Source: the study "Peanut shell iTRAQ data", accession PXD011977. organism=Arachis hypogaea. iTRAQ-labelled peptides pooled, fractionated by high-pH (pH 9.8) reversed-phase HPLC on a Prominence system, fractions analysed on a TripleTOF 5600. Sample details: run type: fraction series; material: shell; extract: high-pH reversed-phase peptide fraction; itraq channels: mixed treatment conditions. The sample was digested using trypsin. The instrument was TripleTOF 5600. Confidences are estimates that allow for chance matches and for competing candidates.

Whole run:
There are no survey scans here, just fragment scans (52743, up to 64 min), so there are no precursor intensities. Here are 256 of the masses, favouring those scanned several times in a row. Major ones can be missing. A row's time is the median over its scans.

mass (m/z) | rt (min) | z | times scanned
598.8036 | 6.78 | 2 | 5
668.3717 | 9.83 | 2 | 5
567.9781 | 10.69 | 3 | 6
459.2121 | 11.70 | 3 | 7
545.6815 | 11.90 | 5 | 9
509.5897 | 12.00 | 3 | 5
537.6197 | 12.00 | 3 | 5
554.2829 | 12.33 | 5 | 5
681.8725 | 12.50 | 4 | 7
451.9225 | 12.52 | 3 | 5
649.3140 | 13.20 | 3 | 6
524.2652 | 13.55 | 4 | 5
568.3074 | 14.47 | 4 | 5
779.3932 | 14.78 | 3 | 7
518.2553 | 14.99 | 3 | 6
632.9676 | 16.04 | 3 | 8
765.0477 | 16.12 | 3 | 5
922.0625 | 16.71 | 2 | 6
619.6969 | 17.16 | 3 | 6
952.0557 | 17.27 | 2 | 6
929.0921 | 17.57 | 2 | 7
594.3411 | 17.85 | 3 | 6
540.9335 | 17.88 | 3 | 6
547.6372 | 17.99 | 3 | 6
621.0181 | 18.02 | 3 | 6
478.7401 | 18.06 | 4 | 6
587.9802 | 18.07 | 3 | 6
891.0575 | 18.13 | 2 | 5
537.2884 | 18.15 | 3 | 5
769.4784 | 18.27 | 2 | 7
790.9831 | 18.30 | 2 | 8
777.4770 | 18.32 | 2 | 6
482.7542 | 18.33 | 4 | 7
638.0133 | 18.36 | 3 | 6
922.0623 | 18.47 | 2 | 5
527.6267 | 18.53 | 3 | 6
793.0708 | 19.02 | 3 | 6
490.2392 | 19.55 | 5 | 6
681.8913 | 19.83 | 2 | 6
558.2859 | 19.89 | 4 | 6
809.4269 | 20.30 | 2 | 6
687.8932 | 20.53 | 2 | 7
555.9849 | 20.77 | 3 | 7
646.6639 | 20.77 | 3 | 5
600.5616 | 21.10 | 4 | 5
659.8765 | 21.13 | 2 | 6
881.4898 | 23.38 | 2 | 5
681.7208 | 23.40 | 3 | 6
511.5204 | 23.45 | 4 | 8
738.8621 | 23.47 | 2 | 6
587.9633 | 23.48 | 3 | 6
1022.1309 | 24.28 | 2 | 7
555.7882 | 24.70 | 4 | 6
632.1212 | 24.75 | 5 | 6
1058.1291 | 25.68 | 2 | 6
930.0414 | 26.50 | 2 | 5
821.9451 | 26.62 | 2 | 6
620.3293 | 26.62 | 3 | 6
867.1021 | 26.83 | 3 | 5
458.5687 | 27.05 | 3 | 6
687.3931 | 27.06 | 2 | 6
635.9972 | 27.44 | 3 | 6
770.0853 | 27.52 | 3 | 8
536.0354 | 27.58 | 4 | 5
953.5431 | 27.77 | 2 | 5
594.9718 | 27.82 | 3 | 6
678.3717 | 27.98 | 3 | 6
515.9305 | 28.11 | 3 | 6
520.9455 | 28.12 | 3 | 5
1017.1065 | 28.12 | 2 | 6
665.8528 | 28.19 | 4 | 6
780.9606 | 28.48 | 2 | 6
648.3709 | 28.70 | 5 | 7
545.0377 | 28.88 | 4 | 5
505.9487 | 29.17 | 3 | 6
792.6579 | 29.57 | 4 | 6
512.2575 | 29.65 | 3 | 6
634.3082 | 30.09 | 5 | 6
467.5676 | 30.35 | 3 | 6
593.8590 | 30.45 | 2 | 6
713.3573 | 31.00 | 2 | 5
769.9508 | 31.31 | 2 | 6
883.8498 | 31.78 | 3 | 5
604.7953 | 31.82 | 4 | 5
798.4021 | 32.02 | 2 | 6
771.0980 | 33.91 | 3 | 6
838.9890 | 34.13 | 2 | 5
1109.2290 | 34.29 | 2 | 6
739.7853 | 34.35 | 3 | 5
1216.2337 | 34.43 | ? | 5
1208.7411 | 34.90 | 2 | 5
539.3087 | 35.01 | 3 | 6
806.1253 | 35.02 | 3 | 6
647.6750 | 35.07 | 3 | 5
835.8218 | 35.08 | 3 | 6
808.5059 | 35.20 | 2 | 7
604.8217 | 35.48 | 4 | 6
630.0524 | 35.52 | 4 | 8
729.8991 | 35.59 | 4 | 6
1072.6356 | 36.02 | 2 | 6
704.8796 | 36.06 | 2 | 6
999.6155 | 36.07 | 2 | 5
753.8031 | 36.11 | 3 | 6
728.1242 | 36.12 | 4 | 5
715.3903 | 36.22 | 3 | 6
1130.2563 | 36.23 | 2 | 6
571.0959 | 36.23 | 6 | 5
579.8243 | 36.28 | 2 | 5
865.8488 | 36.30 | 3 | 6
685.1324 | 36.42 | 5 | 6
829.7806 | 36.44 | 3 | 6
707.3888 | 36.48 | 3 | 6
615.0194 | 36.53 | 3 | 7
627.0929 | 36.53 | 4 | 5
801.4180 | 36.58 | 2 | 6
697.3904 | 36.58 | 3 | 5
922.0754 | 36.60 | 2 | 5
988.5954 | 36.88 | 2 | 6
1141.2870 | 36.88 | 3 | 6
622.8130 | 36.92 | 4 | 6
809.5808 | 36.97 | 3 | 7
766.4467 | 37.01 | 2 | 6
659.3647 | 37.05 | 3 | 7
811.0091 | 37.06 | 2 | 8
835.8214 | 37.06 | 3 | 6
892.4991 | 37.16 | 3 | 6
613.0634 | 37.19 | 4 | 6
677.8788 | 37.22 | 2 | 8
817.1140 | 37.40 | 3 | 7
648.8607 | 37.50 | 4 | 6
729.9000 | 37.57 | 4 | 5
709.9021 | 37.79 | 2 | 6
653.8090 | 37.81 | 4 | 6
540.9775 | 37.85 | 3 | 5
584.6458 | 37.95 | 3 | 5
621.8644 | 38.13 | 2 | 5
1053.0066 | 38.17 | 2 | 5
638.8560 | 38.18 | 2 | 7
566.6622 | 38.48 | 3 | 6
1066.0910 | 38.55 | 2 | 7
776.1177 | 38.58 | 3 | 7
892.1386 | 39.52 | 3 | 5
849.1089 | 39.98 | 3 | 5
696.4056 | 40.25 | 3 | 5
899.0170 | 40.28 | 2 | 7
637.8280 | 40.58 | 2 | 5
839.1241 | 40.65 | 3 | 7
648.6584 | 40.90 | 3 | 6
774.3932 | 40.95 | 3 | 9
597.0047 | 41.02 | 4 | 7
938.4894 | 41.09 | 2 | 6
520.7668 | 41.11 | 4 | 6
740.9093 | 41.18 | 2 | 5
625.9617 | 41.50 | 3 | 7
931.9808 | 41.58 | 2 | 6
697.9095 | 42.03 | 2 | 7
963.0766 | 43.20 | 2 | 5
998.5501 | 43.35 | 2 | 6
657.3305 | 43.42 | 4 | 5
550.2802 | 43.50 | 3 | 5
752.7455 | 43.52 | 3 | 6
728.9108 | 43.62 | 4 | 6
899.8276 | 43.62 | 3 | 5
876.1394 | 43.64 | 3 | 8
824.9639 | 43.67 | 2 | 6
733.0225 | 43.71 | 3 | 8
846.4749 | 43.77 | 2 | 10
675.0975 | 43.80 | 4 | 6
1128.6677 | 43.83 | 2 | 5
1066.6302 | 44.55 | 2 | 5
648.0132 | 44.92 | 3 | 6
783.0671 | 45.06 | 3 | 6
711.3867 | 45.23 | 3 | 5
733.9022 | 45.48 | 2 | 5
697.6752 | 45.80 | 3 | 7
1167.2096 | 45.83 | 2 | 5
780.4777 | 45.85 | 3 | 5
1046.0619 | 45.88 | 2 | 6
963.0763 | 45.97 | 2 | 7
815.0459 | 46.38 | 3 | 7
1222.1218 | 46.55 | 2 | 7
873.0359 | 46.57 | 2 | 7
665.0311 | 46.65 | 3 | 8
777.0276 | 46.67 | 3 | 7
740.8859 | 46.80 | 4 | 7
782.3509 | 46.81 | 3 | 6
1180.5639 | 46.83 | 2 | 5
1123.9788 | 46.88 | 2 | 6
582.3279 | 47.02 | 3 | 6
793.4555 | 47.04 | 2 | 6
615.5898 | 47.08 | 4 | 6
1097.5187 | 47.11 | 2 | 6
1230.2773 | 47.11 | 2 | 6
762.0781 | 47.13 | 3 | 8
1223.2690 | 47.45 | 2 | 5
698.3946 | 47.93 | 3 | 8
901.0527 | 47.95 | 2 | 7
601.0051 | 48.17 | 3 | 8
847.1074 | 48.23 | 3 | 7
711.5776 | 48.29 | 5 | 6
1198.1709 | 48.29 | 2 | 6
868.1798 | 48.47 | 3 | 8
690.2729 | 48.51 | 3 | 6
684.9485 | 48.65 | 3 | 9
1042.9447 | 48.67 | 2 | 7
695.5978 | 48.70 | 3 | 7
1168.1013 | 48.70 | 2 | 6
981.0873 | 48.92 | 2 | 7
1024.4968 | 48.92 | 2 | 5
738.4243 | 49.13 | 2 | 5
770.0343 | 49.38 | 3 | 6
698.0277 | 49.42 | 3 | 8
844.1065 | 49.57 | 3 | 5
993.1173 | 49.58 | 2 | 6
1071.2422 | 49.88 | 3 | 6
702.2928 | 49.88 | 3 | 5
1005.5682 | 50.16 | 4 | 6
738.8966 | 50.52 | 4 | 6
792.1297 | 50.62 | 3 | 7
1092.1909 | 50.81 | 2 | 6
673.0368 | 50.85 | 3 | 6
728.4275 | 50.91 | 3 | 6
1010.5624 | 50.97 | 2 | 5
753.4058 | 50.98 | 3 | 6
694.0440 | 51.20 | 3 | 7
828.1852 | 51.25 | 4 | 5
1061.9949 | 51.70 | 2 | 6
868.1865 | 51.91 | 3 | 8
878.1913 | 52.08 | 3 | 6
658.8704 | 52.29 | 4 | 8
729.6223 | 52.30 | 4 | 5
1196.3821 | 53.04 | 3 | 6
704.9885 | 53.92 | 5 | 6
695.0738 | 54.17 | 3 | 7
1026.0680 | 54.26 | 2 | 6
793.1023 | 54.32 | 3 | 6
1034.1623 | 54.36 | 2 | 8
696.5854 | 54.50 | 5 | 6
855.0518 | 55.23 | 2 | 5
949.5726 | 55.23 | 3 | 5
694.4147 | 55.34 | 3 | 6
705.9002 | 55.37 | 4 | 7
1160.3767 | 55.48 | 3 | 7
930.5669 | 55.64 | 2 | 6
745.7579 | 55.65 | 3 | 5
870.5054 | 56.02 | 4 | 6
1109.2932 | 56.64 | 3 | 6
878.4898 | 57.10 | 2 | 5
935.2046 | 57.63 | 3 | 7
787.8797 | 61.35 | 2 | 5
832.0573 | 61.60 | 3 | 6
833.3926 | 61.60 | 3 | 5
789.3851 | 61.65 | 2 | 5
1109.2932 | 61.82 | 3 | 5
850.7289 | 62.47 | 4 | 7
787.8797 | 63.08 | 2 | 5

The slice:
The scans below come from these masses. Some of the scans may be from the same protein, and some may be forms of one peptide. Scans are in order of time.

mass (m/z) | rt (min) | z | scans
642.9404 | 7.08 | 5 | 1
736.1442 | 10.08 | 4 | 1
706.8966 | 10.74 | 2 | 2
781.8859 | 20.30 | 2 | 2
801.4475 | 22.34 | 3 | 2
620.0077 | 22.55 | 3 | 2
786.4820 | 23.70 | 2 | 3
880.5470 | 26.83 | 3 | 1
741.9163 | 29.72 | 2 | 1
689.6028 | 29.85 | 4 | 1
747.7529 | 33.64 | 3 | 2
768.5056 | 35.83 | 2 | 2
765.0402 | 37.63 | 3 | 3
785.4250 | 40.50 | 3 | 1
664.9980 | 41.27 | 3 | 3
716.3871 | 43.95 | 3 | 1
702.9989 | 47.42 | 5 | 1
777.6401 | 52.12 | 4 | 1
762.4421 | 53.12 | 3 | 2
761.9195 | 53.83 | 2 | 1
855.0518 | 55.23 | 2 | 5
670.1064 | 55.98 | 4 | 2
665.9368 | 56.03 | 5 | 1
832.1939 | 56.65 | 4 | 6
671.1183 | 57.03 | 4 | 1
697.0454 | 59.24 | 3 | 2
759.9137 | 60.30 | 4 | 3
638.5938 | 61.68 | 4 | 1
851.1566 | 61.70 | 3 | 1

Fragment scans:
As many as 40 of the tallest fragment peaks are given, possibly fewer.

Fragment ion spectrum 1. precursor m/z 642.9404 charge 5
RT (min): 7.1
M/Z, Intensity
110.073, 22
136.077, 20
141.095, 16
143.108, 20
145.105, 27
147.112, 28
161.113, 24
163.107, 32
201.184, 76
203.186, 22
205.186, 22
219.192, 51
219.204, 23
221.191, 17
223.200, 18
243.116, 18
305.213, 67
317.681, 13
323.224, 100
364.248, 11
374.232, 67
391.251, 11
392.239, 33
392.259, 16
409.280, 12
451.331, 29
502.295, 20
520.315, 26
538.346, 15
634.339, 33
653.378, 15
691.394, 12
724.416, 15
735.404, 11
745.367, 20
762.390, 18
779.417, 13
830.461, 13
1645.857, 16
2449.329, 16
Ions assigned: none
Shortlist: unidentified

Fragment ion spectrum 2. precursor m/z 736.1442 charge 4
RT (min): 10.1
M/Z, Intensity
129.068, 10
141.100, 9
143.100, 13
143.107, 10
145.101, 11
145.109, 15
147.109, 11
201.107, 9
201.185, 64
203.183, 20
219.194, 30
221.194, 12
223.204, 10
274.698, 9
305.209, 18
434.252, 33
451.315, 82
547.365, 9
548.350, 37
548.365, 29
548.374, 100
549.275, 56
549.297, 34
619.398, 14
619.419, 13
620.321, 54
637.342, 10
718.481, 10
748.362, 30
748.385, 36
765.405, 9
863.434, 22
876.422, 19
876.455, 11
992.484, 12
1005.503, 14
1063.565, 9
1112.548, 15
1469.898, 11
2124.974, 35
Ions assigned:
y1: 451.315
y2: 548.374
y3: 619.398
y4: 718.481
b1: 434.252
b2: 549.275
b3: 620.321
b4: 748.385
b5: 876.422
b12++: 1005.503
b13: 2124.974
b14++: 1112.548
Shortlist:
- [iTRAQ8plex]-EDAQQQEEAK[iTRAQ8plex]EDDVVAPK[iTRAQ8plex], confident

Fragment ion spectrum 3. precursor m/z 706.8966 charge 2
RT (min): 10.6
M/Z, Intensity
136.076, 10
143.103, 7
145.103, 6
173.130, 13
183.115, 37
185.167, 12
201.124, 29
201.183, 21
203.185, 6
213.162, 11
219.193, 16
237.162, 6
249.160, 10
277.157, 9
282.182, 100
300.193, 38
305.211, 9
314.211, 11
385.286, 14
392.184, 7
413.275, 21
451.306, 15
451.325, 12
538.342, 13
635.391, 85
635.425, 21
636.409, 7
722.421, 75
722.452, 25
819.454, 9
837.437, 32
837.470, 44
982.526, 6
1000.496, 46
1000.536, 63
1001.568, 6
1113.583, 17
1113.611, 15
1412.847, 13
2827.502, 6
Ions assigned:
y1: 451.325
y2: 538.342
y3: 635.391
y4: 722.421
y5: 837.470
y6: 1000.536
y7: 1113.611
b2: 201.124
b3: 300.193
b4: 413.275
y5-H2O: 819.454
y6-H2O: 982.526
b2-H2O: 183.115
b3-H2O: 282.182
a2: 173.130
internal VI-CO: 185.167
internal VI: 213.162
internal IY-CO: 249.160
internal IY: 277.157
internal IYD: 392.184
imm(Y): 136.076
tag ion: 305.211
Shortlist:
- VTVIYDSPSK[iTRAQ8plex], confident

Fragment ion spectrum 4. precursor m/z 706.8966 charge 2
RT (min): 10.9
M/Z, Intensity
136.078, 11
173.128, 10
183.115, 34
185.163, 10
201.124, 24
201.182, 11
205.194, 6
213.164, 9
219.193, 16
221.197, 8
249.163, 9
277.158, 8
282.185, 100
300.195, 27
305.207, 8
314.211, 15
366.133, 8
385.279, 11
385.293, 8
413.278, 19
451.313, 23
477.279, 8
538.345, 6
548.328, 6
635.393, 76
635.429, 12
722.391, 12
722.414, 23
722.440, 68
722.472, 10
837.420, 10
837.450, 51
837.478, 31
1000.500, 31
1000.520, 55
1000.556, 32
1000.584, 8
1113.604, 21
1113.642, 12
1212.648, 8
Same precursor as scan 3 and at about the same time. Shared peaks include scan 3's b2, b3, b4, y1, y2, y3, y6 and y7.
Ions assigned:
y1: 451.313
y2: 538.345
y3: 635.393
y4: 722.440
y5: 837.450
y6: 1000.520
y7: 1113.604
b2: 201.124
b3: 300.195
b4: 413.278
b2-H2O: 183.115
b3-H2O: 282.185
a2: 173.128
a4: 385.279
imm(Y): 136.078
Shortlist:
- VTVIYDSPSK[iTRAQ8plex], confident

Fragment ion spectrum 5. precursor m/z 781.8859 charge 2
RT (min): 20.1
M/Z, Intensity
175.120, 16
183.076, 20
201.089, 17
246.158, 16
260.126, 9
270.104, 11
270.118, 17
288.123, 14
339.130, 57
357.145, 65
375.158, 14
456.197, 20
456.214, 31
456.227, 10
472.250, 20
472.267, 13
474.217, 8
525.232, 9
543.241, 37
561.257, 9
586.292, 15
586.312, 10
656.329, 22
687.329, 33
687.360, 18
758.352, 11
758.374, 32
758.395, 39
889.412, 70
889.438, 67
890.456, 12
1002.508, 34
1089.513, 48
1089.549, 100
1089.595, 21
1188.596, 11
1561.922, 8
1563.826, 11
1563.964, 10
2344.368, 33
Ions assigned:
y1: 175.120
y2: 246.158
y4: 472.250
y5: 586.292
y6: 687.329
y7: 758.374
y8: 889.412
y9: 1002.508
y10: 1089.549
y11: 1188.596
b2: 201.089
b3: 288.123
b4: 375.158
b5: 474.217
b6: 561.257
b2-H2O: 183.076
b3-H2O: 270.104
b4-H2O: 357.145
b5-H2O: 456.214
b6-H2O: 543.241
b7-H2O: 656.329
a3: 260.126
Shortlist:
- [Acetyl]-SASSVSIMATNPEAR, confident

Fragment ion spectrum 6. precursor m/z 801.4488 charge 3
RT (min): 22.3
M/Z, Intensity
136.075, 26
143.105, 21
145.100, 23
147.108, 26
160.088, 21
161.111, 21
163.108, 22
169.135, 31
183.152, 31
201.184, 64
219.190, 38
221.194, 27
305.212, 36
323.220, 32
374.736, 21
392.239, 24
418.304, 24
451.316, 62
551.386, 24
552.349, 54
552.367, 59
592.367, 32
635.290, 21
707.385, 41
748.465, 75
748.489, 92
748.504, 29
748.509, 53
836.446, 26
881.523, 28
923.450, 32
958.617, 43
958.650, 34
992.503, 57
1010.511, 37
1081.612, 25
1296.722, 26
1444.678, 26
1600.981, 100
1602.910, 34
Ions assigned:
y1: 451.316
y2: 552.367
y4: 748.489
y6: 958.617
b1: 392.239
b3: 592.367
b4: 707.385
b5: 836.446
b6: 923.450
b7: 1010.511
b11: 1444.678
b7-H2O: 992.503
tag ion: 305.212
Shortlist:
- [iTRAQ8plex]-STVDESSFTGEPLPVTK[iTRAQ8plex], confident

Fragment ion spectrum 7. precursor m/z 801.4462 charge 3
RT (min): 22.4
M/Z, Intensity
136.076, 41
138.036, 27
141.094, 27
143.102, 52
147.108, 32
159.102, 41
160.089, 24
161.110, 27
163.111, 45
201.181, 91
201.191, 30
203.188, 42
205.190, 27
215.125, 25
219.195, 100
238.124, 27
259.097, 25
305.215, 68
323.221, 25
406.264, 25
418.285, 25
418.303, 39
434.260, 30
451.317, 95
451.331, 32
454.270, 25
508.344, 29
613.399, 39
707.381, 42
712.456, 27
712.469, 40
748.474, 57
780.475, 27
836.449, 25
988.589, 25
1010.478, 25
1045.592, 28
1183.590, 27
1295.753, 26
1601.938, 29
Same precursor as scan 6 and at about the same time. The peaks in common include scan 6's b4, y1 and y4.
Ions assigned:
y1: 451.317
y4: 748.474
b4: 707.381
b7: 1010.478
tag ion: 305.215
Shortlist:
- [iTRAQ8plex]-STVDESSFTGEPLPVTK[iTRAQ8plex], probable

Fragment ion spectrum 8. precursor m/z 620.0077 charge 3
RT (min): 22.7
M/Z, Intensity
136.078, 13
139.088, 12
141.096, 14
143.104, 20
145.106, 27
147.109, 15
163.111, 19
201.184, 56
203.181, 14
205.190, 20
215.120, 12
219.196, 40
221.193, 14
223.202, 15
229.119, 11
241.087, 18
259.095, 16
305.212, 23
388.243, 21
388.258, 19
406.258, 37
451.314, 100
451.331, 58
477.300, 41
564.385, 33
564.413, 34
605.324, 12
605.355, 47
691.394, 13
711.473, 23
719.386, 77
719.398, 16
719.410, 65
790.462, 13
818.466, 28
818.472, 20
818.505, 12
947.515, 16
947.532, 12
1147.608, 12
Ions assigned:
y1: 451.314
y2: 564.413
y3: 711.473
y9++: 691.394
b1: 406.258
b2: 477.300
b3: 605.355
b4: 719.398
b5: 818.466
b6: 947.515
b8: 1147.608
tag ion: 305.212
Shortlist:
- [iTRAQ8plex]-TAQNVEEAFIK[iTRAQ8plex], confident

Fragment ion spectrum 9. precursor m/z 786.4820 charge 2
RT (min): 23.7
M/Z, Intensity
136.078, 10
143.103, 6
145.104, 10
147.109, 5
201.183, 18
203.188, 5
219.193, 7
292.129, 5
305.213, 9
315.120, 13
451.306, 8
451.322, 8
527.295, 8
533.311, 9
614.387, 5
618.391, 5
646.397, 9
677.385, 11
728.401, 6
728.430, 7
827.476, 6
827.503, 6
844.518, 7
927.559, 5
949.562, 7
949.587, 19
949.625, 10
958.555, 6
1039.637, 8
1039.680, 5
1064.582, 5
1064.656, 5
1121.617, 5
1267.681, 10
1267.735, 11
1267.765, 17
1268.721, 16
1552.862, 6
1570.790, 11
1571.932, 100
Ions assigned:
y1: 451.322
y2: 614.387
y3: 728.430
y4: 827.503
y6: 1039.637
b2: 533.311
b3: 646.397
b5: 844.518
b6: 958.555
b7: 1121.617
a3: 618.391
imm(Y): 136.078
tag ion: 305.213
Shortlist:
- [iTRAQ8plex]-PMIVVNYK[iTRAQ8plex], confident

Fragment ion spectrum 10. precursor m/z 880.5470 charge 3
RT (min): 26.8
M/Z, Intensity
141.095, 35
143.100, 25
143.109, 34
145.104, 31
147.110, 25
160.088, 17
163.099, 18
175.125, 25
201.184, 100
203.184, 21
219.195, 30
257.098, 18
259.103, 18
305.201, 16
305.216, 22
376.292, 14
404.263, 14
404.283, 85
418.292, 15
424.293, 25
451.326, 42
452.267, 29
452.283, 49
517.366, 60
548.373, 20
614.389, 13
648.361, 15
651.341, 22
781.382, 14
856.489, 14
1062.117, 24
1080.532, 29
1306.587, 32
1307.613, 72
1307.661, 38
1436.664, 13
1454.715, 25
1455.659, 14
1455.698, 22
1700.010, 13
Ions assigned:
y1: 451.326
y2: 614.389
y9: 1700.010
y14++: 1062.117
b1: 404.283
b2: 517.366
a1: 376.292
internal PGPGDK[iTRAQ8plex]: 856.489
tag ion: 305.216
Shortlist:
- [iTRAQ8plex]-VIPGPGDK[iTRAQ8plex]PMIVVNYK[iTRAQ8plex], probable

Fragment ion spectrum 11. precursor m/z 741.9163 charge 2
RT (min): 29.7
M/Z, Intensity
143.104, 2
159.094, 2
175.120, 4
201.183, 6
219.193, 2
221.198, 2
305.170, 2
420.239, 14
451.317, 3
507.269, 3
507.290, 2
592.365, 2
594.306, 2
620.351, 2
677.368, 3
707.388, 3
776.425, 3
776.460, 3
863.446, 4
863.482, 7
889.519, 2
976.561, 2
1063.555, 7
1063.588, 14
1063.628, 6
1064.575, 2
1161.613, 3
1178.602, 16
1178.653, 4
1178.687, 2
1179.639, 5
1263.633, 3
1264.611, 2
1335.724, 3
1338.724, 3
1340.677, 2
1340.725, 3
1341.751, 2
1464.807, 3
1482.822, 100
Ions assigned:
y1: 175.120
y5: 594.306
y6: 707.388
y8: 863.482
y9: 976.561
y10: 1063.588
b1: 420.239
b2: 507.269
b3: 620.351
b4: 677.368
b5: 776.460
b6: 889.519
a3: 592.365
precursor: 1482.822
Shortlist:
- [iTRAQ8plex]-DSLGVIANSFR, confident

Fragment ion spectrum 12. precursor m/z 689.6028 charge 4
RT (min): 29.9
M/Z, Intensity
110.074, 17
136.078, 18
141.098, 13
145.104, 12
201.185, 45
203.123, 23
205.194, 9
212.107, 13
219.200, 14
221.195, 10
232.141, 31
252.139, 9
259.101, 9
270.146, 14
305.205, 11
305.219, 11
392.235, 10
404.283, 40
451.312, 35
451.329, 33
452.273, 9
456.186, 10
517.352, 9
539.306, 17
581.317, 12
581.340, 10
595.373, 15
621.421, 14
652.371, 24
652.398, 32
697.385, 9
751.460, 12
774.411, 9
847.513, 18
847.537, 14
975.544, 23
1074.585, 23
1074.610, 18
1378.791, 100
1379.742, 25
Ions assigned:
y1: 451.312
y3: 697.385
b1: 392.235
b2: 539.306
b3: 652.398
b4: 751.460
b12++: 774.411
imm(H): 110.074
imm(Y): 136.078
Shortlist:
- [iTRAQ8plex]-SFLVSADMAHALHPNYMDK[iTRAQ8plex], probable

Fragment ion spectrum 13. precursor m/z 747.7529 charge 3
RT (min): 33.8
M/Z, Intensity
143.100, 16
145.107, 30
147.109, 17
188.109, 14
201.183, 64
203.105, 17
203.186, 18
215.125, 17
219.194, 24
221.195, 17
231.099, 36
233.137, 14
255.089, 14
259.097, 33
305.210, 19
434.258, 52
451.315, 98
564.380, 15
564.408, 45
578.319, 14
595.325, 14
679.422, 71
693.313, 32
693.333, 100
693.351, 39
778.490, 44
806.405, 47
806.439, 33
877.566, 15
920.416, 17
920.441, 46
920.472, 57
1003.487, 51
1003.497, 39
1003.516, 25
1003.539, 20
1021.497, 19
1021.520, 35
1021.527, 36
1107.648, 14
Ions assigned:
y1: 451.315
y2: 564.408
y3: 679.422
y4: 778.490
y5: 877.566
y7: 1107.648
b1: 434.258
b3: 578.319
b4: 693.333
b5: 806.405
b6: 920.472
b7: 1021.520
b7-H2O: 1003.497
internal TE: 231.099
tag ion: 305.210
Shortlist:
- [iTRAQ8plex]-ESGDINTITEVVDLK[iTRAQ8plex], confident

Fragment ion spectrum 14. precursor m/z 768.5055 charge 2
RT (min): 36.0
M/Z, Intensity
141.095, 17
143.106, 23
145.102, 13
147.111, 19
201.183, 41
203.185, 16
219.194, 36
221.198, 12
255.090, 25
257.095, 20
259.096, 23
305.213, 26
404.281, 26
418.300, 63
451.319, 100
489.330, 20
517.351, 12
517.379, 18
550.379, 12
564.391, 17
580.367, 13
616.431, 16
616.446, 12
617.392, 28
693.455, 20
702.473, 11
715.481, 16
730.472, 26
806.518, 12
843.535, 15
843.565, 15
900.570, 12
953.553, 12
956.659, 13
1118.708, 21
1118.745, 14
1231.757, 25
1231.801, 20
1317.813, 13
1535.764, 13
Ions assigned:
y1: 451.319
y2: 580.367
y3: 693.455
y4: 806.518
y7: 1118.708
b1: 418.300
b2: 489.330
b3: 617.392
b4: 730.472
b5: 843.565
b6: 956.659
tag ion: 305.213
Shortlist:
- [iTRAQ8plex]-LAQLLIEK[iTRAQ8plex], confident

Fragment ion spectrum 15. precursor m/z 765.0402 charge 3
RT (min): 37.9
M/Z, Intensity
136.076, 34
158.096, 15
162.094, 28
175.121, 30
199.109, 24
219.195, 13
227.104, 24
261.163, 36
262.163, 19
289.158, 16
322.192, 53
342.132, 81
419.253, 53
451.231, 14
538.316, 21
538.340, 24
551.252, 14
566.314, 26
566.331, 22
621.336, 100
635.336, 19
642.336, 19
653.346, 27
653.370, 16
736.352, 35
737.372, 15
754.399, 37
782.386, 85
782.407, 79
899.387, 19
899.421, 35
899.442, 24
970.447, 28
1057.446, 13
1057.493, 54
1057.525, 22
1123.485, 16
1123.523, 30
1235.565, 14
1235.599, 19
Ions assigned:
y1: 175.121
y2: 322.192
y3: 451.231
y5: 621.336
y6: 736.352
y7: 899.421
y8: 970.447
y9: 1057.493
b1: 419.253
b2: 566.331
b3: 653.346
b4: 782.407
b7: 1123.523
b3-H2O: 635.336
a4: 754.399
internal EP-CO: 199.109
internal EP: 227.104
internal PED: 342.132
imm(Y): 136.076
Shortlist:
- [iTRAQ8plex]-NFSEPEDLSAYDGLEFR, confident

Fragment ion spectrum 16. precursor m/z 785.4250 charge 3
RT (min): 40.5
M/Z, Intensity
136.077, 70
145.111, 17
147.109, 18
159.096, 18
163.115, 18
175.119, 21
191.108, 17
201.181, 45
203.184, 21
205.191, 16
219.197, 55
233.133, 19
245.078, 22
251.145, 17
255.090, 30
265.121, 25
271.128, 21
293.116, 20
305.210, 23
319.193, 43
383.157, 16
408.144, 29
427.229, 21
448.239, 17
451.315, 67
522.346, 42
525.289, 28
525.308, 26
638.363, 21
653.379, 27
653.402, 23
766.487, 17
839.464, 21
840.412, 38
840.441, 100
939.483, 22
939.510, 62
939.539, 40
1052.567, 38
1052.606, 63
Ions assigned:
y1: 451.315
y2: 522.346
y3: 653.402
y4: 766.487
b2: 525.289
b5: 840.441
b6: 939.510
b7: 1052.606
internal YED: 408.144
imm(Y): 136.077
Shortlist:
- [iTRAQ8plex]-GYISDVIYEDEIMAK[iTRAQ8plex], confident

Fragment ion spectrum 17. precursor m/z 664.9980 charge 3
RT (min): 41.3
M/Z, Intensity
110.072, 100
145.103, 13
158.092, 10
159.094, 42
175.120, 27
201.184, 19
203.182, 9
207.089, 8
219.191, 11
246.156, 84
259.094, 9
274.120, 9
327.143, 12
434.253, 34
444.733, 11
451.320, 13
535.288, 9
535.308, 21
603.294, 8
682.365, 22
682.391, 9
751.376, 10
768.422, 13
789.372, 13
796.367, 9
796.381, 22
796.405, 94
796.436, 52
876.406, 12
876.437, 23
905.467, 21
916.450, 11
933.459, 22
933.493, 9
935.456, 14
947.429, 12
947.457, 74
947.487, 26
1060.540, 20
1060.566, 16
Ions assigned:
y1: 175.120
y2: 246.156
y7: 876.406
y8: 947.457
y9: 1060.540
b1: 434.253
b2: 535.308
b3: 682.365
b4: 796.405
b5: 933.459
y1-NH3: 158.092
b5-NH3: 916.450
internal SW: 274.120
imm(H): 110.072
imm(W): 159.094
Shortlist:
- [iTRAQ8plex]-ETFNHLASWLEDAR, confident

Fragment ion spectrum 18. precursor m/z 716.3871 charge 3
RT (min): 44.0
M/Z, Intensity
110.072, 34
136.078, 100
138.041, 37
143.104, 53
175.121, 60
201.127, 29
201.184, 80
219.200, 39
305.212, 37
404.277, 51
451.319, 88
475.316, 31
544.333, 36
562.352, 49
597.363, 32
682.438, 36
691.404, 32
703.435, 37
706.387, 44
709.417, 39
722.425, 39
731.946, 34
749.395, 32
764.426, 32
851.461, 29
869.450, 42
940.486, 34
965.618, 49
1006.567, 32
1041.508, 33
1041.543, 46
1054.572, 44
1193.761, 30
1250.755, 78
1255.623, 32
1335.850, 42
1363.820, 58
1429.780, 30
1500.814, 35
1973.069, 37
Ions assigned:
y1: 175.121
y6: 764.426
y7: 851.461
b1: 404.277
b2: 475.316
b3: 562.352
b4: 709.417
b3-H2O: 544.333
b4-H2O: 691.404
tag ion: 305.212
Shortlist:
- [iTRAQ8plex]-VASFINASDSSEIVFTR, probable

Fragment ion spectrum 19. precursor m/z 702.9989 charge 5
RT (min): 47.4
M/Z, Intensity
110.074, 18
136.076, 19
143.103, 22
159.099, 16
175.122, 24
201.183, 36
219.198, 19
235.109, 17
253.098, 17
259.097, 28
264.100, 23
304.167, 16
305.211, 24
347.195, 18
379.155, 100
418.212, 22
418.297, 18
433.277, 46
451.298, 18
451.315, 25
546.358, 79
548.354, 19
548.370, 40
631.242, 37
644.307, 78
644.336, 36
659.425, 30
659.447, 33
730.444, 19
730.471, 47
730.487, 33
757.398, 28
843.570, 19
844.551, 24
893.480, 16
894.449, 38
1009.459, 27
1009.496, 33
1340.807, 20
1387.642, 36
Ions assigned:
y1: 451.315
y2: 548.370
y7: 1340.807
b2: 433.277
b3: 546.358
b4: 659.447
b5: 730.471
b6: 843.570
Shortlist:
- [iTRAQ8plex]-GALIAIFDSGVDPAAAGLQVTSDGK[iTRAQ8plex]PK[iTRAQ8plex], probable

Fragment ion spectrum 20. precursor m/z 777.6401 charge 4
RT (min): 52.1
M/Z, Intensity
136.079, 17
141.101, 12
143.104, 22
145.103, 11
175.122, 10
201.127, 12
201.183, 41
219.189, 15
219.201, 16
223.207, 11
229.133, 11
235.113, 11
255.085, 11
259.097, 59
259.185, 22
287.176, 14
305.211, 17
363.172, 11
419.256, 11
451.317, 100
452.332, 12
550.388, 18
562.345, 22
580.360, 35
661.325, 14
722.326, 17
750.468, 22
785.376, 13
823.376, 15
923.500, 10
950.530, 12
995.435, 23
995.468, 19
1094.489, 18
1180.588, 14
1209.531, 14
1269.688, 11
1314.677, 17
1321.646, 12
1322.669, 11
Ions assigned:
y1: 451.317
y2: 580.360
y4: 750.468
y6: 950.530
y8: 1180.588
b1: 419.256
b5: 823.376
b7: 995.435
b8: 1094.489
b10: 1321.646
y2-H2O: 562.345
tag ion: 305.211
Shortlist:
- [iTRAQ8plex]-NMGN[Deamidated]TGDVNLYAQMIDDAEGLEK[iTRAQ8plex], likely
- [iTRAQ8plex]-N[Deamidated]MGNTGDVNLYAQMIDDAEGLEK[iTRAQ8plex], unlikely
The fragments leave the site open.

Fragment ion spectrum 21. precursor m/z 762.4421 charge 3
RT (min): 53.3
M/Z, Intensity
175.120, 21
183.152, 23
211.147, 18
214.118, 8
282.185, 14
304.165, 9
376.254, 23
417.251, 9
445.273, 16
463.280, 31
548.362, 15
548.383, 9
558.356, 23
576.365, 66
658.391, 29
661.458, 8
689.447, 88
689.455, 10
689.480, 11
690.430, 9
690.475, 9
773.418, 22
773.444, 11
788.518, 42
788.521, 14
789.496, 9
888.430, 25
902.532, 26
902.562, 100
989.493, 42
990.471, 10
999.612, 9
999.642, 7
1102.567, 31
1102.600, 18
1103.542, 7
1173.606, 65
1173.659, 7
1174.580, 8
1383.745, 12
Ions assigned:
y1: 175.120
y2: 304.165
y3: 417.251
y5: 658.391
y6: 773.418
y7: 888.430
y8: 989.493
y9: 1102.567
y10: 1173.606
y12: 1383.745
b1: 376.254
b2: 463.280
b3: 576.365
b4: 689.447
b5: 788.518
b6: 902.562
b7: 999.612
b2-H2O: 445.273
b3-H2O: 558.356
a3: 548.362
a4: 661.458
internal VN: 214.118
Shortlist:
- [iTRAQ8plex]-ASLLVNPLALTDDQILER, confident

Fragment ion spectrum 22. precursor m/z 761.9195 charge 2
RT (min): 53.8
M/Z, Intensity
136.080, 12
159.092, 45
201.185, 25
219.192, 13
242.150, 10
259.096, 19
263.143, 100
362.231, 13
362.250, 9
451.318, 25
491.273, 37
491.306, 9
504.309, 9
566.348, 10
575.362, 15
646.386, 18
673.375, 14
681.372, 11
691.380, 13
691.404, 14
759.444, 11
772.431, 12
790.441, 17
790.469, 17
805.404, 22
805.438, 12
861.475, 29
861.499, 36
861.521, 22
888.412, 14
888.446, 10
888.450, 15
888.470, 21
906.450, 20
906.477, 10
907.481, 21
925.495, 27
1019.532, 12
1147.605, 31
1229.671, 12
Ions assigned:
y2: 263.143
b1: 362.231
b2: 491.273
b4: 805.404
b5: 906.450
b6: 1019.532
b7: 1147.605
b5-H2O: 888.450
imm(W): 159.092
Shortlist:
- [iTRAQ8plex]-GEWQTIQLPF, confident

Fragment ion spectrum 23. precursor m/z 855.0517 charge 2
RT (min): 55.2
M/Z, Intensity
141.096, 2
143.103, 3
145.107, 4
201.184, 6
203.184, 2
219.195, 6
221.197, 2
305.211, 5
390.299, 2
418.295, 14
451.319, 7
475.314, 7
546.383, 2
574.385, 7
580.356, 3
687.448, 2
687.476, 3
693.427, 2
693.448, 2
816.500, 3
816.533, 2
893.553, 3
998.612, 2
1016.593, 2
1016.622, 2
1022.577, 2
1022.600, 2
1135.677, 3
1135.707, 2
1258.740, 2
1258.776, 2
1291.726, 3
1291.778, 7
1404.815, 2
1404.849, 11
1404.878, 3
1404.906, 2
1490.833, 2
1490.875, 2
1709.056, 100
Ions assigned:
y1: 451.319
y2: 580.356
y3: 693.448
y5: 893.553
y6: 1022.600
y7: 1135.677
y9: 1291.778
b1: 418.295
b2: 475.314
b3: 574.385
b4: 687.476
b5: 816.500
b7: 1016.622
b9: 1258.740
b7-H2O: 998.612
a1: 390.299
a3: 546.383
precursor: 1709.056
tag ion: 305.211
Shortlist:
- [iTRAQ8plex]-IGVIESLLEK[iTRAQ8plex], confident

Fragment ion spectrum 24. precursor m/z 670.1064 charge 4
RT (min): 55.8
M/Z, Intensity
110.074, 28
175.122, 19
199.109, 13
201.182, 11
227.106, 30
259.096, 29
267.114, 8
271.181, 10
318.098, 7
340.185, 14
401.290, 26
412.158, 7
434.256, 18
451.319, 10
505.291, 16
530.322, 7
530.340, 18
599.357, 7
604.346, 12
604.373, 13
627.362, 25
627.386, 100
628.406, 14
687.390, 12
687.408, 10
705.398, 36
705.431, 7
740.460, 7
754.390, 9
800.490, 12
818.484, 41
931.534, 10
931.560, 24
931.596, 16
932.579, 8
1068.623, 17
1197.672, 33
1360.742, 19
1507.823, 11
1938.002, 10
Ions assigned:
y1: 175.122
y3: 401.290
y4: 530.322
y5: 627.386
y6: 740.460
b1: 434.256
b2: 505.291
b3: 604.373
b4: 705.398
b5: 818.484
b6: 931.560
b7: 1068.623
b8: 1197.672
b9: 1360.742
b10: 1507.823
b14: 1938.002
y2-NH3: 271.181
b4-H2O: 687.390
b5-H2O: 800.490
internal IPE: 340.185
imm(H): 110.074
Shortlist:
- [iTRAQ8plex]-EAVTIIHEYFLSDDIPELIR, confident

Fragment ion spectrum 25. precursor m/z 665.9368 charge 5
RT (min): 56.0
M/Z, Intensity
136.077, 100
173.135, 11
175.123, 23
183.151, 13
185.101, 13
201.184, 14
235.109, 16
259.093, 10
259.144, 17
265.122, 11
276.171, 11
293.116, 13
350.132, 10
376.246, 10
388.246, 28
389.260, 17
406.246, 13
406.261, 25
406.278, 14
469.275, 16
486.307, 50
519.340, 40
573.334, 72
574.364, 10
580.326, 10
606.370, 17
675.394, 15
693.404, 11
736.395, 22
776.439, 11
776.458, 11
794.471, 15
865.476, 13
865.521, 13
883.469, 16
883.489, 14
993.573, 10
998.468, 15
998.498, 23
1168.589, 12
Ions assigned:
y2: 276.171
y4: 486.307
y5: 573.334
y6: 736.395
y7: 883.469
y8: 998.498
y10: 1168.589
b1: 406.261
b2: 519.340
b3: 606.370
b4: 693.404
b5: 794.471
y2-NH3: 259.144
y4-NH3: 469.275
b4-H2O: 675.394
b5-H2O: 776.439
internal YEG: 350.132
imm(Y): 136.077
Shortlist:
- [iTRAQ8plex]-TLSSTAQTTIEIDSLYEGIDFYSPITR, probable

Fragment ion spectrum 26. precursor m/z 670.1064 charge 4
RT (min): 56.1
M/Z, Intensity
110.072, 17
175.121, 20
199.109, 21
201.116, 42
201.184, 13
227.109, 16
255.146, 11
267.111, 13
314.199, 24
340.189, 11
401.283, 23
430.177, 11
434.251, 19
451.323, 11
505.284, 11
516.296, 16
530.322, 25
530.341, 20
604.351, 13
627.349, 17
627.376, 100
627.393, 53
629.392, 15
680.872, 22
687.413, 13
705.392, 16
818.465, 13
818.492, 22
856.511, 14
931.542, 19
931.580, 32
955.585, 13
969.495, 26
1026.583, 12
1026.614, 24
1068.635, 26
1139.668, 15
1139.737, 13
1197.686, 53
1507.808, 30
Same precursor as scan 24 and at about the same time. Shared peaks include scan 24's b6, b7, b8, b10, y1, y3, y4 and y5.
Ions assigned:
y1: 175.121
y3: 401.283
y4: 530.322
y5: 627.376
y5++: 314.199
b1: 434.251
b2: 505.284
b3: 604.351
b5: 818.492
b6: 931.580
b7: 1068.635
b8: 1197.686
b9++: 680.872
b10: 1507.808
b14++: 969.495
internal HE: 267.111
internal IPE: 340.189
imm(H): 110.072
Shortlist:
- [iTRAQ8plex]-EAVTIIHEYFLSDDIPELIR, confident

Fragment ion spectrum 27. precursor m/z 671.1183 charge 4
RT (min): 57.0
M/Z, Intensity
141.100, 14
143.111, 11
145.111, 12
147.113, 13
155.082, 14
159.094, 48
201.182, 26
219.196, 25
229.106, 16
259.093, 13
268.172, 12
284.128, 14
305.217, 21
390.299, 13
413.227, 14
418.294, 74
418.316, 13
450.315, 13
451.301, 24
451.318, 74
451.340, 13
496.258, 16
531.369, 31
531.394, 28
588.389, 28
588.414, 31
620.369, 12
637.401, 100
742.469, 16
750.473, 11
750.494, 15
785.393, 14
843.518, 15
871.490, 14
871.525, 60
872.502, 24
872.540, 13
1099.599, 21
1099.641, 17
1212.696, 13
Ions assigned:
y1: 451.318
y2: 637.401
y3: 750.473
b1: 418.294
b3: 588.414
b5: 742.469
b6: 871.525
b8: 1099.599
b9: 1212.696
y2-NH3: 620.369
a1: 390.299
internal GP: 155.082
imm(W): 159.094
Shortlist:
- [iTRAQ8plex]-LLGPGEPMLATAAEFEIWK[iTRAQ8plex], confident

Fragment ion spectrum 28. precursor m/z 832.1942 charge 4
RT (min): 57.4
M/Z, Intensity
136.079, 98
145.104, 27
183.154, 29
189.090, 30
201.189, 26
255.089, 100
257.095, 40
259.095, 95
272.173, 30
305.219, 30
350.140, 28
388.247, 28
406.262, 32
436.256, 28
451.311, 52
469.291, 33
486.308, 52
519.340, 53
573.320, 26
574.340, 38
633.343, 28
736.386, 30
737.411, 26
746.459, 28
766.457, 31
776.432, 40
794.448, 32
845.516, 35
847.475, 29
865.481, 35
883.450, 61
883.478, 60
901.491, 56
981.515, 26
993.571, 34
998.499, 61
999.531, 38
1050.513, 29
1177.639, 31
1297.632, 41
The same neutral mass as scan 25, at another charge. Recurring here: that scan's b1, b2, y4, y6, y7 and y8.
Ions assigned:
y4: 486.308
y6: 736.386
y7: 883.478
y8: 998.499
y11: 1297.632
b1: 406.262
b2: 519.340
b5: 794.448
b6: 865.481
b7: 993.571
b5-H2O: 776.432
b6-H2O: 847.475
b9-H2O: 1177.639
a5: 766.457
Shortlist:
- [iTRAQ8plex]-TLSSTAQTTIEIDSLYEGIDFYSPITR, probable

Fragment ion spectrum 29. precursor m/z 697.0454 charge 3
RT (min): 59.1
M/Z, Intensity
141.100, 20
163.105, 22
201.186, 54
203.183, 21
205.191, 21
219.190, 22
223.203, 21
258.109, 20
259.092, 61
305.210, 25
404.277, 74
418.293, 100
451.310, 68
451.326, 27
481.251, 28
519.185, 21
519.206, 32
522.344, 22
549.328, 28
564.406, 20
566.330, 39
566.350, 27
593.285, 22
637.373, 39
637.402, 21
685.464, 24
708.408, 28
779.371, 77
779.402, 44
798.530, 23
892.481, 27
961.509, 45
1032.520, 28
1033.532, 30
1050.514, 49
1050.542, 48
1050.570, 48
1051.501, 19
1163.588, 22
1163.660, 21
Ions assigned:
y1: 451.326
y2: 566.350
y3: 637.373
y4: 708.408
b1: 418.293
b2: 549.328
b4: 779.402
b5: 892.481
b7: 1050.542
b6-H2O: 961.509
b7-H2O: 1032.520
internal AAD: 258.109
tag ion: 305.210
b7-H2O 13C: 1033.532
Shortlist:
- [iTRAQ8plex]-IMDDISAIFAAADK[iTRAQ8plex], confident

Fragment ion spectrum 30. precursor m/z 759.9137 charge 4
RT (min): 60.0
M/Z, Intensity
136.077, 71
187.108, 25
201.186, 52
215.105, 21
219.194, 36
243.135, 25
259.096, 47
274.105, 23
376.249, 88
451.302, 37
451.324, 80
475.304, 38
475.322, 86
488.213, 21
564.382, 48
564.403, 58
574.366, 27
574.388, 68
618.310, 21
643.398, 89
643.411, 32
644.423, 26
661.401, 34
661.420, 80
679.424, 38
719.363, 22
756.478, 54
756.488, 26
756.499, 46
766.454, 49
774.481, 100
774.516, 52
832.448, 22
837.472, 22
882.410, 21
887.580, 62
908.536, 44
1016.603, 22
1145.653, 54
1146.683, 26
Ions assigned:
y1: 451.324
y2: 564.403
y3: 679.424
y4: 766.454
y6: 908.536
b1: 376.249
b2: 475.322
b3: 574.388
b4: 661.420
b5: 774.516
b6: 887.580
b8: 1145.653
b4-H2O: 643.411
b5-H2O: 756.488
internal VS: 187.108
internal DV: 215.105
internal IE: 243.135
internal TGD: 274.105
imm(Y): 136.077
Shortlist:
- [iTRAQ8plex]-AVVSIIEEYFSTGDVDVAASDLK[iTRAQ8plex], confident

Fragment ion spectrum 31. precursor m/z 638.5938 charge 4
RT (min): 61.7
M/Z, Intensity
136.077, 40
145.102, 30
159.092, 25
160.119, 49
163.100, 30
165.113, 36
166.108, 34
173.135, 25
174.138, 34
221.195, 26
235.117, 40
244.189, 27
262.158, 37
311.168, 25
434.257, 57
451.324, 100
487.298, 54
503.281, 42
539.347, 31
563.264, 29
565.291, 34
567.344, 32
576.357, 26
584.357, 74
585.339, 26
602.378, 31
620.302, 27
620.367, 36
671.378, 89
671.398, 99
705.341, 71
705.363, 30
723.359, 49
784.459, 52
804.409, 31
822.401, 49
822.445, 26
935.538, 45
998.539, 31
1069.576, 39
Ions assigned:
y4: 487.298
y5: 584.357
y6: 671.378
y7: 784.459
b1: 434.257
b2: 565.291
b4: 723.359
b5: 822.445
b4-H2O: 705.363
b5-H2O: 804.409
imm(Y): 136.077
Shortlist:
- [iTRAQ8plex]-EMASVLLSALYADVISPAQIR, probable

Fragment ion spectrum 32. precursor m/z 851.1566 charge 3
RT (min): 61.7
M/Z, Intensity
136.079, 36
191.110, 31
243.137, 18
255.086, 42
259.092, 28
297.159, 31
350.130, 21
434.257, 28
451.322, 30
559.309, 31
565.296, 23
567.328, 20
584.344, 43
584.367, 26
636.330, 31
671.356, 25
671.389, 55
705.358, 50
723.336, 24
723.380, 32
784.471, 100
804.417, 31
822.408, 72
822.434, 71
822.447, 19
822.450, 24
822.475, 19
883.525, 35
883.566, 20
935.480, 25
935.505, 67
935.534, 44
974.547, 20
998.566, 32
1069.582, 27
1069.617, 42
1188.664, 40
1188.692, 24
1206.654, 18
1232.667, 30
Same neutral mass as scan 31, at another charge and at about the same time. Shared peaks include scan 31's b1, b2, b5, y5, y6 and y7.
Ions assigned:
y5: 584.344
y6: 671.389
y7: 784.471
y8: 883.525
y9: 998.566
y10: 1069.617
y11: 1232.667
b1: 434.257
b2: 565.296
b3: 636.330
b5: 822.434
b6: 935.505
b9: 1206.654
y5-NH3: 567.328
b4-H2O: 705.358
b5-H2O: 804.417
b9-H2O: 1188.664
imm(Y): 136.079
Shortlist:
- [iTRAQ8plex]-EMASVLLSALYADVISPAQIR, confident

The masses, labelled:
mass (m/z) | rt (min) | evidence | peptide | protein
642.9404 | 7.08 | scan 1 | unknown | -
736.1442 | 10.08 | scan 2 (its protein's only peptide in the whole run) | [iTRAQ8plex]-EDAQQQEEAK[iTRAQ8plex]EDDVVAPK[iTRAQ8plex] | Protein DCL (A0A444YVE1) (rests on one peptide)
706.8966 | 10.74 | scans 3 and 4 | VTVIYDSPSK[iTRAQ8plex] | Legume lectin domain-containing protein (A0A445BCS5)
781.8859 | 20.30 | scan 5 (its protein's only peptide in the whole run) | [Acetyl]-SASSVSIMATNPEAR | SUN domain-containing protein (A0A445AZH4) (rests on one peptide)
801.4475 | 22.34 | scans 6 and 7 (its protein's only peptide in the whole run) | [iTRAQ8plex]-STVDESSFTGEPLPVTK[iTRAQ8plex] | HMA domain-containing protein (A0A445DML3) (rests on one peptide)
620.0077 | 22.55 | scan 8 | [iTRAQ8plex]-TAQNVEEAFIK[iTRAQ8plex] | Ras-related protein RABB1b (A0A444X9K3)
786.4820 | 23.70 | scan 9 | [iTRAQ8plex]-PMIVVNYK[iTRAQ8plex] | Heat shock cognate 70 kDa protein (A0A445A9Y6)
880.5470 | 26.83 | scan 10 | [iTRAQ8plex]-VIPGPGDK[iTRAQ8plex]PMIVVNYK[iTRAQ8plex] | Heat shock cognate 70 kDa protein (A0A445A9Y6)
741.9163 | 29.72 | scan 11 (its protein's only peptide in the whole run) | [iTRAQ8plex]-DSLGVIANSFR | Glycosyltransferase (A0A445DQH5) (rests on one peptide)
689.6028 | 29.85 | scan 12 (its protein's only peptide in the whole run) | [iTRAQ8plex]-SFLVSADMAHALHPNYMDK[iTRAQ8plex] | Aspartyl aminopeptidase (A0A445ATI1) (rests on one peptide)
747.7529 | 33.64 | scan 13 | [iTRAQ8plex]-ESGDINTITEVVDLK[iTRAQ8plex] | Legume lectin domain-containing protein (A0A445BCS5)
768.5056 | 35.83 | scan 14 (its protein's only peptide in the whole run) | [iTRAQ8plex]-LAQLLIEK[iTRAQ8plex] | Uncharacterized protein (A0A444YG83) (rests on one peptide)
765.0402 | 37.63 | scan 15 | [iTRAQ8plex]-NFSEPEDLSAYDGLEFR | NADH:ubiquinone oxidoreductase intermediate-associated protein 30 domain-containing protein (A0A444XBU1)
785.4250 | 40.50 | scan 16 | [iTRAQ8plex]-GYISDVIYEDEIMAK[iTRAQ8plex] | Peptidase S49 domain-containing protein (A0A445EJV1)
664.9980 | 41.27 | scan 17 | [iTRAQ8plex]-ETFNHLASWLEDAR | Ras-related protein RABB1b (A0A444X9K3)
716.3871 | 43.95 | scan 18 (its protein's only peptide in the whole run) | [iTRAQ8plex]-VASFINASDSSEIVFTR | cysteine desulfurase (A0A445EFU9) (rests on one peptide)
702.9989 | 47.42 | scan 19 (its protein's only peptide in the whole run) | [iTRAQ8plex]-GALIAIFDSGVDPAAAGLQVTSDGK[iTRAQ8plex]PK[iTRAQ8plex] | Tripeptidyl-peptidase 2 (A0A445BG52) (rests on one peptide)
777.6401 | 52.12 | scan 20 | [iTRAQ8plex]-NMGN[Deamidated]TGDVNLYAQMIDDAEGLEK[iTRAQ8plex] (site uncertain) | IBB domain-containing protein (A0A445BKU3)
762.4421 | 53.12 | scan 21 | [iTRAQ8plex]-ASLLVNPLALTDDQILER | Protein SIEVE ELEMENT OCCLUSION B (A0A445E770)
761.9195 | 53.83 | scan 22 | [iTRAQ8plex]-GEWQTIQLPF | NADH:ubiquinone oxidoreductase intermediate-associated protein 30 domain-containing protein (A0A444XBU1)
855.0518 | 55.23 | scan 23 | [iTRAQ8plex]-IGVIESLLEK[iTRAQ8plex] | Phosphoglycerate kinase (A0A444Y0K3)
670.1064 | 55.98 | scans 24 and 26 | [iTRAQ8plex]-EAVTIIHEYFLSDDIPELIR | MI domain-containing protein (A0A445ATC1)
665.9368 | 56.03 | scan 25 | [iTRAQ8plex]-TLSSTAQTTIEIDSLYEGIDFYSPITR | a variant or close relative of Heat shock cognate 70 kDa protein (A0A445A9Y6)
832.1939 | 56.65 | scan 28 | [iTRAQ8plex]-TLSSTAQTTIEIDSLYEGIDFYSPITR | a variant or close relative of Heat shock cognate 70 kDa protein (A0A445A9Y6)
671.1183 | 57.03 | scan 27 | [iTRAQ8plex]-LLGPGEPMLATAAEFEIWK[iTRAQ8plex] | Protein SIEVE ELEMENT OCCLUSION B (A0A445E770)
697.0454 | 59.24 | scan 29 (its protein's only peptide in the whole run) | [iTRAQ8plex]-IMDDISAIFAAADK[iTRAQ8plex] | NADH:ubiquinone reductase (non-electrogenic) (A0A445A5B6) (rests on one peptide)
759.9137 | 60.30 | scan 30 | [iTRAQ8plex]-AVVSIIEEYFSTGDVDVAASDLK[iTRAQ8plex] | MI domain-containing protein (A0A445ATC1)
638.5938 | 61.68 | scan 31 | [iTRAQ8plex]-EMASVLLSALYADVISPAQIR | MI domain-containing protein (A0A445ATC1)
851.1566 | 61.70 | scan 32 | [iTRAQ8plex]-EMASVLLSALYADVISPAQIR | MI domain-containing protein (A0A445ATC1)

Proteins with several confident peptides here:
- Scans 3, 4 and 13: 2 peptides of Legume lectin domain-containing protein (Ahy_A09g041435, A0A445BCS5). These scans cover residues 474-483 and 492-506 of its 558 residues.
- Scans 8 and 17: 2 peptides of Ras-related protein RABB1b (Ahy_B10g106008, A0A444X9K3). These scans cover residues 207-220 and 267-277 of its 326 residues.
- Scans 9, 10, 25 and 28: 3 peptides of Heat shock cognate 70 kDa protein (Ahy_B03g068396, A0A445A9Y6) or of its close relatives.
- Scans 15 and 22: 2 peptides of NADH:ubiquinone oxidoreductase intermediate-associated protein 30 domain-containing protein (Ahy_B10g106561, A0A444XBU1). These scans cover residues 325-341 and 373-382 of its 414 residues.
- Scans 21 and 27: 2 peptides of Protein SIEVE ELEMENT OCCLUSION B (Ahy_A02g005455, A0A445E770). These scans cover residues 18-35 and 590-608 of its 696 residues.
- Scans 24, 26, 30, 31 and 32: 3 peptides of MI domain-containing protein (Ahy_B01g054119, A0A445ATC1). These scans cover residues 128-150, 178-198 and 426-445 of its 954 residues.